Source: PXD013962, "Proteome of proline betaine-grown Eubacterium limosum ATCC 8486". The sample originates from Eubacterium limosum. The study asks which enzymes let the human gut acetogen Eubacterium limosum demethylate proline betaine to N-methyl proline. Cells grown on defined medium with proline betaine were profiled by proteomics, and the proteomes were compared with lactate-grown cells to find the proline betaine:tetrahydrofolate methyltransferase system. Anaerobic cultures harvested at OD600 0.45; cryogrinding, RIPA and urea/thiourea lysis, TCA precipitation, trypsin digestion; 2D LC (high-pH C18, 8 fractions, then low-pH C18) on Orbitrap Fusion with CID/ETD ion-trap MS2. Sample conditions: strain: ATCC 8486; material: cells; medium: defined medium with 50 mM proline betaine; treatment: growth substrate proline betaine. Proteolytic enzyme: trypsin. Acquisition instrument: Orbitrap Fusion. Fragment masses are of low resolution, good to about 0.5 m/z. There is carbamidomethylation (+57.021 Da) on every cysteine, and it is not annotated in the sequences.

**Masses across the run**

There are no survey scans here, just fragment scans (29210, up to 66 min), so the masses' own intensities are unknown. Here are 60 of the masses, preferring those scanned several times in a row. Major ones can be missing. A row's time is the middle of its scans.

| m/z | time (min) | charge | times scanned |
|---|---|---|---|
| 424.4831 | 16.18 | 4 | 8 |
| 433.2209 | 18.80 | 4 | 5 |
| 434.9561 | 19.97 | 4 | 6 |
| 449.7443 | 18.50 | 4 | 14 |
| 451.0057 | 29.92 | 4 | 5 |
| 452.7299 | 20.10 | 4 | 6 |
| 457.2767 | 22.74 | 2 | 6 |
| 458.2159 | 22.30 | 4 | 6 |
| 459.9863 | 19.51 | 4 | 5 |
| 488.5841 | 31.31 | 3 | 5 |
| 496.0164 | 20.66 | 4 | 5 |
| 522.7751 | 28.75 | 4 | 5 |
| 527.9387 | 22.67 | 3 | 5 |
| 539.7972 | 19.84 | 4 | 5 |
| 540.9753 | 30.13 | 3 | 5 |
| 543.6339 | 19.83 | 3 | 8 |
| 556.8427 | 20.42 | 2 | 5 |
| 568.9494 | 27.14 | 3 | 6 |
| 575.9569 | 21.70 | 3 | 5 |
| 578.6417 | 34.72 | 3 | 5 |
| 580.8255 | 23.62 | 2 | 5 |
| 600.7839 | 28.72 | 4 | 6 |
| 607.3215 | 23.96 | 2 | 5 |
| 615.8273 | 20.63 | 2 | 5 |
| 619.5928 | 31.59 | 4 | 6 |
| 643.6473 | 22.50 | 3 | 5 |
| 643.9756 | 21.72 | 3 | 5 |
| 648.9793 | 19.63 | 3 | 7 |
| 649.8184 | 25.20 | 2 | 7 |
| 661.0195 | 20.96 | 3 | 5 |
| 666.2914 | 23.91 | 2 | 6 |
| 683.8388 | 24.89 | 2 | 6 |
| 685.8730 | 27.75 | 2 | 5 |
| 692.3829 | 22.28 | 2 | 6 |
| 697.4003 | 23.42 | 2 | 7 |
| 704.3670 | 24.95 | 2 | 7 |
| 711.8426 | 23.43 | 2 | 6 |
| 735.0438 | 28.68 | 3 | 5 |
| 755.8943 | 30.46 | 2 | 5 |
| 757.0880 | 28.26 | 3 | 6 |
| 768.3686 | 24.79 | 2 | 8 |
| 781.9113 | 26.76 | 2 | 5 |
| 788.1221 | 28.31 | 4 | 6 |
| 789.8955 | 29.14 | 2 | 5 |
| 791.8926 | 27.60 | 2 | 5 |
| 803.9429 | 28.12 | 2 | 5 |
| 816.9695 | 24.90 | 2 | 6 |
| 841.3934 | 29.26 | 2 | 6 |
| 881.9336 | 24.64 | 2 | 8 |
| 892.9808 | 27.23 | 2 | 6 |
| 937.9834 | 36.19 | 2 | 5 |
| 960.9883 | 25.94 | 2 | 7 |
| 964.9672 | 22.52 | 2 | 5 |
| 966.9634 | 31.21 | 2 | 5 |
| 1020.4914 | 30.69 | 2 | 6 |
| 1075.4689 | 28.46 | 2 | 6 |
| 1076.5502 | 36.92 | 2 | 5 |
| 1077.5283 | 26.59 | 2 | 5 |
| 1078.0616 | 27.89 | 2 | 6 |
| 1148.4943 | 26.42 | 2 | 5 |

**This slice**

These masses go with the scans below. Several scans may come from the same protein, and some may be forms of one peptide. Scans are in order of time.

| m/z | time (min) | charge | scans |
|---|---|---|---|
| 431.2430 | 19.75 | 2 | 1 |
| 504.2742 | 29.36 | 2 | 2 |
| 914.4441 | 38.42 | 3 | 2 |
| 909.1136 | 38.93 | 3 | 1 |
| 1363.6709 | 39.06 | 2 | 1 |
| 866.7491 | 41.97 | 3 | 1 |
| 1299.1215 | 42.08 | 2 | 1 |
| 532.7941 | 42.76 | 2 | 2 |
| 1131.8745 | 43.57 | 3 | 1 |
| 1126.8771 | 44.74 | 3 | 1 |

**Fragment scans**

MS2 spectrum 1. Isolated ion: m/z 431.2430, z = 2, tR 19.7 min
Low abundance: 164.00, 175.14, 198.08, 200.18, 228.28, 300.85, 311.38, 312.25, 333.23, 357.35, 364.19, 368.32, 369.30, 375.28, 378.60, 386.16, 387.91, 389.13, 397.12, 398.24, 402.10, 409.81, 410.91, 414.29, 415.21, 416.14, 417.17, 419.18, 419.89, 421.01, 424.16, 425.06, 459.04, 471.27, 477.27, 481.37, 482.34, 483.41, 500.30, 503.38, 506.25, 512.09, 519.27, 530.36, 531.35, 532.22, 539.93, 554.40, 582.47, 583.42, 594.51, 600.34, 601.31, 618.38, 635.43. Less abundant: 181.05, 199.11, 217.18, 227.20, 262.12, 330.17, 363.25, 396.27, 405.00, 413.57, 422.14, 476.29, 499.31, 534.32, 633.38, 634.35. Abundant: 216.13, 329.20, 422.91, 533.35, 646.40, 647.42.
Assigned peaks: y2 262.12; y3 363.25; y4 476.29; y5 533.35; y6 646.40; b2 216.13; b3 329.20; b4 386.16; b5 499.31; b6 600.34; b2-H2O 198.08; b2-NH3 199.11; b5-H2O 481.37; b5-NH3 482.34; p-H2O(2+) 422.14; y3 iso1 364.19; y4 iso1 477.27; b5-NH3 iso1 483.41; b5 iso1 500.30; y5 iso1 534.32; b6 iso1 601.31; y6 iso1 647.42
Sequence: SQLGLTSR
Estimated confidence: near certain, 99%
From: Penicillin-binding protein 1A (PTZ04_04580, A0ABT5UKU9)

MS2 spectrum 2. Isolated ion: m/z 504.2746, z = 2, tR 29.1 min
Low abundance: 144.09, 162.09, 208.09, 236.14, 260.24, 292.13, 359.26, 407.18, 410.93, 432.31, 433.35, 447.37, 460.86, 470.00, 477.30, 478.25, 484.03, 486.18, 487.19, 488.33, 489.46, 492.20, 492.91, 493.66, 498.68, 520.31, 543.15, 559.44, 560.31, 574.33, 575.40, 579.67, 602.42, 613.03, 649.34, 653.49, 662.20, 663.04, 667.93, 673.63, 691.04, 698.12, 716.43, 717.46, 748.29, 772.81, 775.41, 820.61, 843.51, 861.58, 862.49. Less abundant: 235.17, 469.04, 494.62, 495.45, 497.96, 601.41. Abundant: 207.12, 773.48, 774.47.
Assigned peaks: y4 488.33; y5 601.41; y6 716.43; y7 773.48; y8(2+) 460.86; b2 235.17; b3 292.13; b4 407.18; b8 861.58; a2 207.12; a5 492.20; p-H2O(2+) 495.45; y4 iso1 489.46; y5 iso1 602.42; y6 iso1 717.46; y7 iso1 774.47; b8 iso1 862.49
Sequence: SFGDLEVLK
Estimated confidence: near certain, 99%
From: Amino acid ABC transporter ATP-binding protein (PTZ04_20800, A0ABT5UWH0)

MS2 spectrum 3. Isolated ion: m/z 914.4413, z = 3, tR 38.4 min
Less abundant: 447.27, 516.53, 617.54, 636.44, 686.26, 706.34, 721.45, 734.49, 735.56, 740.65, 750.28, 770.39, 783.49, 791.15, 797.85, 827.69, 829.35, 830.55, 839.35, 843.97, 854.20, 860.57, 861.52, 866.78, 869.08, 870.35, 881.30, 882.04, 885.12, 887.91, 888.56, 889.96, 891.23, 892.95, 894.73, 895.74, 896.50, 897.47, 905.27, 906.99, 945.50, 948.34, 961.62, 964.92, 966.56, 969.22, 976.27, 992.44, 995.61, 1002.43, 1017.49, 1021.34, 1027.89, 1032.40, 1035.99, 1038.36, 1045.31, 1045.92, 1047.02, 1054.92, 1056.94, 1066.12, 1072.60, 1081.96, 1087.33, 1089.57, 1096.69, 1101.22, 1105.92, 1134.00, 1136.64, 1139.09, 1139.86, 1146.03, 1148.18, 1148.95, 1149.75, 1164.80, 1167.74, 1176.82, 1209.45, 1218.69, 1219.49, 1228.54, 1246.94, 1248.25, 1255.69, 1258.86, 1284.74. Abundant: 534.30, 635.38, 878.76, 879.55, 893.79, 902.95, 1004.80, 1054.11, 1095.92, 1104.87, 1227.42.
Assigned peaks: y5 447.27; y6 534.30; y7 635.38; y8 734.49; y10 961.62; y11 1089.57; b6 706.34; b14(2+) 770.39; b16(2+) 891.23; b18(2+) 1004.80; b19(2+) 1054.11; b20(2+) 1104.87; b21(2+) 1148.18; b22(2+) 1176.82; b23(2+) 1227.42; b24(2+) 1255.69; y11-NH3 1072.60; y7 iso1 636.44
Sequence: KVM(+15.99)SEDTASSMWGILQQVVTSGTGGR
Estimated confidence: likely, 80%
Lower-ranked matches: KVMSEDTASSM(+15.99)WGILQQVVTSGTGGR [long shot, 15%]
The peaks do not settle the modification site.
From: Penicillin-binding protein 1A (PTZ04_04580, A0ABT5UKU9)

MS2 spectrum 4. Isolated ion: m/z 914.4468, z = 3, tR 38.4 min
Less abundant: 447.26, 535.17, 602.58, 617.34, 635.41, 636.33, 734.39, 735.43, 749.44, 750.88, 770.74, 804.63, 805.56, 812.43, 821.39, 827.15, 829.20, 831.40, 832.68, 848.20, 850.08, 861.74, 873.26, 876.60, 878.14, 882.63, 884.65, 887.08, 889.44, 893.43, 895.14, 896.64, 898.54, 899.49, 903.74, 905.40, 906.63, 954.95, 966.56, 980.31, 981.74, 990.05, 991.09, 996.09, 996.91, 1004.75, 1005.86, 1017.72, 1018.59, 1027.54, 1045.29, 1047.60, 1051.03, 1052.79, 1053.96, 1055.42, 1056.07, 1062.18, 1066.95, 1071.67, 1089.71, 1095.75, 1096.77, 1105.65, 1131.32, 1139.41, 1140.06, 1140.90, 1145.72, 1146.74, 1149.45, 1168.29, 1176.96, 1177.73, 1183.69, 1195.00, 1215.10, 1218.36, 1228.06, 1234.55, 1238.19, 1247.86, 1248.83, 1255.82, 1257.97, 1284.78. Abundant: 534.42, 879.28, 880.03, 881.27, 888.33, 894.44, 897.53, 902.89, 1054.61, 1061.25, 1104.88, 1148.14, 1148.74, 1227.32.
Assigned peaks: y5 447.26; y6 534.42; y7 635.41; y8 734.39; y11 1089.71; y24(2+) 1257.97; b11 1183.69; b15(2+) 827.15; b17(2+) 954.95; b18(2+) 1004.75; b20(2+) 1104.88; b21(2+) 1148.14; b22(2+) 1176.96; b23(2+) 1227.32; b24(2+) 1255.82; y7-H2O 617.34; y8 iso1 735.43
Sequence: KVM(+15.99)SEDTASSMWGILQQVVTSGTGGR
Estimated confidence: likely, 75%
Lower-ranked matches: KVMSEDTASSM(+15.99)WGILQQVVTSGTGGR [long shot, 20%]
The peaks do not settle the modification site.
From: Penicillin-binding protein 1A (PTZ04_04580, A0ABT5UKU9)

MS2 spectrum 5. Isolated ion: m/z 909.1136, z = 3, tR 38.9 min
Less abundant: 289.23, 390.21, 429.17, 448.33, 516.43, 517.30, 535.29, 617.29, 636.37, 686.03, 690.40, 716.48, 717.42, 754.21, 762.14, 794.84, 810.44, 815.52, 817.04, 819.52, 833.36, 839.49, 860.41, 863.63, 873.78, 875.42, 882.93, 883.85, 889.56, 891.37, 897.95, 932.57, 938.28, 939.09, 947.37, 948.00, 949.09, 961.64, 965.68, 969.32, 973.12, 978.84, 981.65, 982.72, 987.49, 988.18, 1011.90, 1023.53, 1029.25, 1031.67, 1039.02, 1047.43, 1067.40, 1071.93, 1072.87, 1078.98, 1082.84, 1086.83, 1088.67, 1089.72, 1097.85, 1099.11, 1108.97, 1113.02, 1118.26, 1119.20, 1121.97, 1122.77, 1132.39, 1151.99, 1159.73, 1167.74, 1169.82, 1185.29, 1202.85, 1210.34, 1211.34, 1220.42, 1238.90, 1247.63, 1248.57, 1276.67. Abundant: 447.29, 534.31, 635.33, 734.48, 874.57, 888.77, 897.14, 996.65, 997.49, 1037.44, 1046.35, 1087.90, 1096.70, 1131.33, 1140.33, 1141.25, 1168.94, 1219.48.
Assigned peaks: y3 289.23; y4 390.21; y5 447.29; y6 534.31; y7 635.33; y8 734.48; y9 833.36; y10 961.64; y11 1089.72; y12 1202.85; y17(2+) 888.77; y18(2+) 932.57; b6 690.40; b16(2+) 882.93; b18(2+) 996.65; b19(2+) 1046.35; b20(2+) 1096.70; b21(2+) 1140.33; b22(2+) 1168.94; b23(2+) 1219.48; b24(2+) 1247.63; y9-H2O 815.52; b18-H2O(2+) 987.49; b22-H2O(2+) 1159.73; b4-NH3 or y5-H2O 429.17; y5 iso1 448.33; y6 iso1 535.29; y7 iso1 636.37
Sequence: KVMSEDTASSMWGILQQVVTSGTGGR
Estimated confidence: near certain, 99%
From: Penicillin-binding protein 1A (PTZ04_04580, A0ABT5UKU9)

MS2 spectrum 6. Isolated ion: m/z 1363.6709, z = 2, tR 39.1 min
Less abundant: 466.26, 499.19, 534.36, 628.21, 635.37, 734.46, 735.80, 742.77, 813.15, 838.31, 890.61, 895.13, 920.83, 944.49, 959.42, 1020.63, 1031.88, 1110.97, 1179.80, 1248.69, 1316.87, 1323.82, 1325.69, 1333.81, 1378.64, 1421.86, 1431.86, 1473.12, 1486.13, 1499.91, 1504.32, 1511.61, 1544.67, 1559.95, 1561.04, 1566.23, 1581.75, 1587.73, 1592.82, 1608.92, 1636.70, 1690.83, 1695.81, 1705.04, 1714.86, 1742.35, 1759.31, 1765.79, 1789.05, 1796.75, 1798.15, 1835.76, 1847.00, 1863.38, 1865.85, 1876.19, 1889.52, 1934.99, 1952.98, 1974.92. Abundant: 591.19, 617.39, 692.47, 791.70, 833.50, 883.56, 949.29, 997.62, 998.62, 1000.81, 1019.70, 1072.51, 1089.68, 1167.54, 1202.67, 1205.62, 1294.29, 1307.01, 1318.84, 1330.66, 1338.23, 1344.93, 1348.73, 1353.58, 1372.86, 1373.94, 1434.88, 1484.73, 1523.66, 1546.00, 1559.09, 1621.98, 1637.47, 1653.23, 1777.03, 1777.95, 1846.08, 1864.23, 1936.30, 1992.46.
Assigned peaks: y6 534.36; y7 635.37; y8 734.46; y9 833.50; y11 1089.68; y12 1202.67; y14 1372.86; y15 1559.09; y17 1777.03; y18 1864.23; y19 1934.99; b9 949.29; b11 1167.54; b12 1353.58; b14 1523.66; b15 1636.70; y10-NH3 944.49; b18-NH3 1974.92; a12 1325.69; y14 iso1 1373.94; y15 iso1 1559.95
Sequence: KVMSEDTASSMWGILQQVVTSGTGGR isolated at M+1
Estimated confidence: very likely, 90%
From: Penicillin-binding protein 1A (PTZ04_04580, A0ABT5UKU9)

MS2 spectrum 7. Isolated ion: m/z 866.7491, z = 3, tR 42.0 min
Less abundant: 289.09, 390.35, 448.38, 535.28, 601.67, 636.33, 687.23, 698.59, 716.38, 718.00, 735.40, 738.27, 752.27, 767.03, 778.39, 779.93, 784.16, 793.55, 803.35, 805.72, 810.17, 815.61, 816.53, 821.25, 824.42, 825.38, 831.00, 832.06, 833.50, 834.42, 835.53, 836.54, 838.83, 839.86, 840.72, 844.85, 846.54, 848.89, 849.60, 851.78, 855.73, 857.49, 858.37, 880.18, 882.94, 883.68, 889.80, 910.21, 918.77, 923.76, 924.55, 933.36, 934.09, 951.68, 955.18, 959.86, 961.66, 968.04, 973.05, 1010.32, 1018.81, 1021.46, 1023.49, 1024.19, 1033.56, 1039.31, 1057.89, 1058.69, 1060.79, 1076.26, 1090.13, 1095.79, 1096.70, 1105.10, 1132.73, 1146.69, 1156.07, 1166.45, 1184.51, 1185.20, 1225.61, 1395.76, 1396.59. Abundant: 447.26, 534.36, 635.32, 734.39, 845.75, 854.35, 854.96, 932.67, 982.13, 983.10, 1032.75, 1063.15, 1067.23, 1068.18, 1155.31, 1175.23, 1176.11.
Assigned peaks: y3 289.09; y4 390.35; y6 534.36; y7 635.32; y9 833.50; y10 961.66; y14(2+) 687.23; y15(2+) 779.93; y16(2+) 845.75; y19(2+) 968.04; y20(2+) 1018.81; b11 1225.61; b13(2+) 698.59; b16(2+) 882.94; b18(2+) 982.13; b19(2+) 1032.75; b22(2+) 1155.31; y9-H2O 815.61; b8-H2O 803.35; b10-H2O 1021.46; b15-H2O(2+) 810.17; b18-H2O(2+) 973.05; y5 or b4 447.26; b7-H2O or y8-H2O 716.38; y8 or b7 734.39; y18(2+) or b17(2+) 932.67; b20-H2O(2+) or y21-H2O(2+) 1067.23; y21(2+) or b20(2+) 1076.26; y6 iso1 535.28; y7 iso1 636.33
Sequence: VMSEDTASSMWGILQQVVTSGTGGR isolated at M+1
Estimated confidence: near certain, 99%
From: Penicillin-binding protein 1A (PTZ04_04580, A0ABT5UKU9)

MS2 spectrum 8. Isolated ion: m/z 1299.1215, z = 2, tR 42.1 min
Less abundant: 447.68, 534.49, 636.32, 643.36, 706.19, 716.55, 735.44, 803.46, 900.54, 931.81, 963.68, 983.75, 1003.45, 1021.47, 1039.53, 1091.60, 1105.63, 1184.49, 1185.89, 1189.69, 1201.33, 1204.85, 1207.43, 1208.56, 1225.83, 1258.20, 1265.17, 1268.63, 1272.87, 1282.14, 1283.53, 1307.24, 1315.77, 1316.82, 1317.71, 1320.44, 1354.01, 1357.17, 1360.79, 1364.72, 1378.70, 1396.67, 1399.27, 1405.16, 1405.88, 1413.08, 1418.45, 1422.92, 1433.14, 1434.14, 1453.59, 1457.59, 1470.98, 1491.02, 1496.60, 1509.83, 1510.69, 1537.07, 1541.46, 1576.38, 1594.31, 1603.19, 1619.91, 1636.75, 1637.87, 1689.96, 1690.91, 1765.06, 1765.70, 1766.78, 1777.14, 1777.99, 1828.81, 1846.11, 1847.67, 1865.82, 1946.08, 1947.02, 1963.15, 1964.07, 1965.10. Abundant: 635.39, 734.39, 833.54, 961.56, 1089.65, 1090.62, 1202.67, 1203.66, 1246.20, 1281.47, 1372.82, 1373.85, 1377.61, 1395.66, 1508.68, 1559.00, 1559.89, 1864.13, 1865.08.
Against scan 5, the neutral mass is about 128.09 Da lighter. The peaks in common include that scan's y7, y9, y10, y11 and y12.
Assigned peaks: y7 635.39; y9 833.54; y10 961.56; y11 1089.65; y12 1202.67; y13 1315.77; y14 1372.82; y15 1559.00; y16 1689.96; y18 1864.13; b10 1039.53; b13 1395.66; b14 1508.68; b15 1636.75; b18 1963.15; b8-H2O 803.46; b10-H2O 1021.47; b13-H2O 1377.61; b7 or y8 734.39; y7 iso1 636.32; y11 iso1 1090.62; y12 iso1 1203.66; y13 iso1 1316.82; y14 iso1 1373.85; b13-H2O iso1 1378.70; b13 iso1 1396.67; b14 iso1 1509.83; b15 iso1 1637.87; y18 iso1 1865.08; b18 iso1 1964.07
Sequence: VMSEDTASSMWGILQQVVTSGTGGR
Estimated confidence: near certain, 99%
From: Penicillin-binding protein 1A (PTZ04_04580, A0ABT5UKU9)

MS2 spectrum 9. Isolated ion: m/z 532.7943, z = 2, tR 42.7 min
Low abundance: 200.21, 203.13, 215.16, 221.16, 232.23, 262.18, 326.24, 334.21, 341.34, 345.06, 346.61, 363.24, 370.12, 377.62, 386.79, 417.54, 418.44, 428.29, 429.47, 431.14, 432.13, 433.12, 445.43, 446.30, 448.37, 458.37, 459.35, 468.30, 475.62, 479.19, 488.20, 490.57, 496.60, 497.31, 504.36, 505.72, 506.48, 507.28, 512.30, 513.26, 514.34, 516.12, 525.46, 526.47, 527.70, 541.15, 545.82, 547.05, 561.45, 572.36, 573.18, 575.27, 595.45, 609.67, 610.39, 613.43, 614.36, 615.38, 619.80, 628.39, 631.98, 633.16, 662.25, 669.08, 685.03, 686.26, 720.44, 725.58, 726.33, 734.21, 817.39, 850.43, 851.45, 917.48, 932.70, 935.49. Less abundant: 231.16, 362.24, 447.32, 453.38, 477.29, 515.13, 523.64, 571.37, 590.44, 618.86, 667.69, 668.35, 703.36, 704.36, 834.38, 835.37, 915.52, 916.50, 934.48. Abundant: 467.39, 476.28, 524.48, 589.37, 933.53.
Assigned peaks: y2 231.16; y3 362.24; y4 476.28; y5 589.37; b6 703.36; b7 834.38; b8 933.53; b5-H2O 571.37; b7-NH3 817.39; b8-H2O 915.52; b8-NH3 916.50; p-H2O(2+) 523.64; y3 iso1 363.24; y4 iso1 477.29; y5 iso1 590.44; b6 iso1 704.36; b7 iso1 835.37; b8-NH3 iso1 917.48; b8 iso1 934.48
Sequence: TINFLNMVL
Estimated confidence: near certain, 99%
From: Amino acid ABC transporter ATP-binding protein (PTZ04_20800, A0ABT5UWH0)

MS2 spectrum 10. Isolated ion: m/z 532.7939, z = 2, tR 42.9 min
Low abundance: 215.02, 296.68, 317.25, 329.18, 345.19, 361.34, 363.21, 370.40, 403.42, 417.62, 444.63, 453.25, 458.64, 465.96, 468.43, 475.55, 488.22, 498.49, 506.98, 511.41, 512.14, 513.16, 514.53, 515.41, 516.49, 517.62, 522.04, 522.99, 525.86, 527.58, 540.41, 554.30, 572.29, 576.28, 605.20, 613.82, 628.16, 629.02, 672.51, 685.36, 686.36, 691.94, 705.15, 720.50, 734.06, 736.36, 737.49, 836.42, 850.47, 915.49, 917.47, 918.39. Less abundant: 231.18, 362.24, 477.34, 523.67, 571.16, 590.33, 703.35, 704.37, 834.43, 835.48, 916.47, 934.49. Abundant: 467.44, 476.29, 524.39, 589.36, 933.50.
Same precursor as scan 9 and at about the same time. The peaks in common include scan 9's b6, b7, b8, y2, y3, y4 and y5.
Assigned peaks: y2 231.18; y3 362.24; y4 476.29; y5 589.36; y6 736.36; y7 850.47; b2 215.02; b6 703.35; b7 834.43; b8 933.50; y3-NH3 345.19; b8-H2O 915.49; b8-NH3 916.47; p-H2O(2+) 523.67; y3 iso1 363.21; y4 iso1 477.34; y5 iso1 590.33; b6 iso1 704.37; y6 iso1 737.49; b7 iso1 835.48; b8-NH3 iso1 917.47; b8 iso1 934.49
Sequence: TINFLNMVL
Estimated confidence: near certain, 99%
From: Amino acid ABC transporter ATP-binding protein (PTZ04_20800, A0ABT5UWH0)

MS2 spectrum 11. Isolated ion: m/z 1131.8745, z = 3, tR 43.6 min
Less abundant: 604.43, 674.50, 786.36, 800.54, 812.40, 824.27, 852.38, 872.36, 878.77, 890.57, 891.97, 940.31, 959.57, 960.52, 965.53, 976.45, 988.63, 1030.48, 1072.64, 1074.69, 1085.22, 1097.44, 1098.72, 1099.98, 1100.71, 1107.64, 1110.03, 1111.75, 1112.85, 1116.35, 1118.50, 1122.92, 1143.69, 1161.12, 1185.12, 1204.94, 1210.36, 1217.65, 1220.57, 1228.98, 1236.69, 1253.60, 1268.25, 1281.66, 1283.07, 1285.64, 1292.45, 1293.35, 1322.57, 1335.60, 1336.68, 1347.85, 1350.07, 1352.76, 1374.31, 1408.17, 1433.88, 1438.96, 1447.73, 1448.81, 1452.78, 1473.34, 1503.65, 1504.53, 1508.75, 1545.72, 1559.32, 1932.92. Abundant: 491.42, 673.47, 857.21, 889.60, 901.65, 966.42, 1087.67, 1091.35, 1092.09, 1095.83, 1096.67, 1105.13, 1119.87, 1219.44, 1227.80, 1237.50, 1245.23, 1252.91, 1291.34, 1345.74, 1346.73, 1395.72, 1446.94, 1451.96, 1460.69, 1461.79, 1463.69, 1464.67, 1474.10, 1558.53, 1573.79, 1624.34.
Assigned peaks: y4 491.42; y5 604.43; y8 889.60; y9 988.63; y10 1119.87; y12 1345.74; y12(2+) 673.47; y13 1460.69; y14 1573.79; y18(2+) 965.53; y19(2+) 1030.48; y20(2+) 1087.67; y21(2+) 1161.12; y22(2+) 1217.65; y23(2+) 1291.34; y26(2+) 1446.94; y27(2+) 1503.65; b8 812.40; b9 959.57; b10 1072.64; b11 1219.44; b13 1463.69; b18 1932.92; b23(2+) 1252.91; b27(2+) 1451.96; b28(2+) 1508.75; b29(2+) 1558.53; b17-H2O(2+) 901.65; y8 iso1 890.57; b11 iso1 1220.57; y12 iso1 1346.73; y13 iso1 1461.79; b13 iso1 1464.67
Sequence: ALAMNPDVM(+15.99)LFDEPTSALDPEMVGEVLNVMK isolated at M+1
Estimated confidence: likely, 75%
Lower-ranked matches: ALAMN(+0.98)PDVM(+15.99)LFDEPTSALDPEMVGEVLNVMK [long shot, 15%]; ALAM(+15.99)NPDVMLFDEPTSALDPEMVGEVLNVMK isolated at M+1 [long shot, 10%]
From: Amino acid ABC transporter ATP-binding protein (PTZ04_20800, A0ABT5UWH0)

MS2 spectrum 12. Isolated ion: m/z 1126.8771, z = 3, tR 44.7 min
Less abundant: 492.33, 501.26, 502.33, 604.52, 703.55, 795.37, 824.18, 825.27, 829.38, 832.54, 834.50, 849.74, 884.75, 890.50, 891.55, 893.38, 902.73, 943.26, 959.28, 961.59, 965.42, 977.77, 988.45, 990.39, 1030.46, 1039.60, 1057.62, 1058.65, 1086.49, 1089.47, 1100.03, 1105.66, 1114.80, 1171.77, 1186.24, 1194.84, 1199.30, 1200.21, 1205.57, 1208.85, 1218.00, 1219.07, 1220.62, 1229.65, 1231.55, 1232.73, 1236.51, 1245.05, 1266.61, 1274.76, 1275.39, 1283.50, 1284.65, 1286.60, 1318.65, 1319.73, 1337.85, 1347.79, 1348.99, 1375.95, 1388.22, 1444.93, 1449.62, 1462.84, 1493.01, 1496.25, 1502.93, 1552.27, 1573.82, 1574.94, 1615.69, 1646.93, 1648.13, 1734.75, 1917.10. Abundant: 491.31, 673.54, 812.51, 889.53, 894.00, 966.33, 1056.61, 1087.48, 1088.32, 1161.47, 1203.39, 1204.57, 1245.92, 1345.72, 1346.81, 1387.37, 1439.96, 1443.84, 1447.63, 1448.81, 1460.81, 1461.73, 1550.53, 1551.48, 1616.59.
Assigned peaks: y4 491.31; y5 604.52; y6 703.55; y7 832.54; y8 889.53; y9 988.45; y12 1345.72; y12(2+) 673.54; y13 1460.81; y14 1573.82; y18(2+) 965.42; y19(2+) 1030.46; y20(2+) 1087.48; y21(2+) 1161.47; y22(2+) 1218.00; y23(2+) 1283.50; b5 501.26; b8 812.51; b10 1056.61; b11 1203.39; b12 1318.65; b13 1447.63; b17(2+) 902.73; b18 1917.10; b18(2+) 959.28; b25(2+) 1337.85; b26(2+) 1387.37; b27(2+) 1443.84; b29(2+) 1550.53; b30(2+) 1615.69; y11-NH3 1231.55; b8-NH3 795.37; b10-NH3 1039.60; b22-H2O(2+) 1186.24; y4 iso1 492.33; y8 iso1 890.50; b10 iso1 1057.62; b11 iso1 1204.57; y11-NH3 iso1 1232.73; b12 iso1 1319.73; y12 iso1 1346.81; b13 iso1 1448.81; y13 iso1 1461.73; y14 iso1 1574.94
Sequence: ALAMNPDVMLFDEPTSALDPEMVGEVLNVMK isolated at M+2
Estimated confidence: near certain, 98%
From: Amino acid ABC transporter ATP-binding protein (PTZ04_20800, A0ABT5UWH0)

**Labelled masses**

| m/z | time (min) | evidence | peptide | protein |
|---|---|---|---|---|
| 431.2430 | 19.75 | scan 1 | SQLGLTSR | Penicillin-binding protein 1A (A0ABT5UKU9) |
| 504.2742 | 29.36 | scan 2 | SFGDLEVLK | Amino acid ABC transporter ATP-binding protein (A0ABT5UWH0) |
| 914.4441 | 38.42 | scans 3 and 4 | KVM(+15.99)SEDTASSMWGILQQVVTSGTGGR (site uncertain) | Penicillin-binding protein 1A (A0ABT5UKU9) |
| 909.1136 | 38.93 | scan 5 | KVMSEDTASSMWGILQQVVTSGTGGR | Penicillin-binding protein 1A (A0ABT5UKU9) |
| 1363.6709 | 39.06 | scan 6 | KVMSEDTASSMWGILQQVVTSGTGGR isolated at M+1 | Penicillin-binding protein 1A (A0ABT5UKU9) |
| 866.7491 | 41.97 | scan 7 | VMSEDTASSMWGILQQVVTSGTGGR isolated at M+1 | Penicillin-binding protein 1A (A0ABT5UKU9) |
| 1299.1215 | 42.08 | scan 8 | VMSEDTASSMWGILQQVVTSGTGGR | Penicillin-binding protein 1A (A0ABT5UKU9) |
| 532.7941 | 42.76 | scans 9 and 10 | TINFLNMVL | Amino acid ABC transporter ATP-binding protein (A0ABT5UWH0) |
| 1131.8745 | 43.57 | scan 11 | ALAMNPDVM(+15.99)LFDEPTSALDPEMVGEVLNVMK isolated at M+1 (modification uncertain) | Amino acid ABC transporter ATP-binding protein (A0ABT5UWH0) |
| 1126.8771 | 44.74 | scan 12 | ALAMNPDVMLFDEPTSALDPEMVGEVLNVMK isolated at M+2 | Amino acid ABC transporter ATP-binding protein (A0ABT5UWH0) |

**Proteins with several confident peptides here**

- Scans 1, 3, 4, 5, 6, 7 and 8: 3 peptides of Penicillin-binding protein 1A (PTZ04_04580, A0ABT5UKU9). These scans cover residues 552-585 of its 723 residues.
- Scans 2, 9, 10, 11 and 12: 3 peptides of Amino acid ABC transporter ATP-binding protein (PTZ04_20800, A0ABT5UWH0). These scans cover residues 12-20, 152-182 and 234-242 of its 242 residues.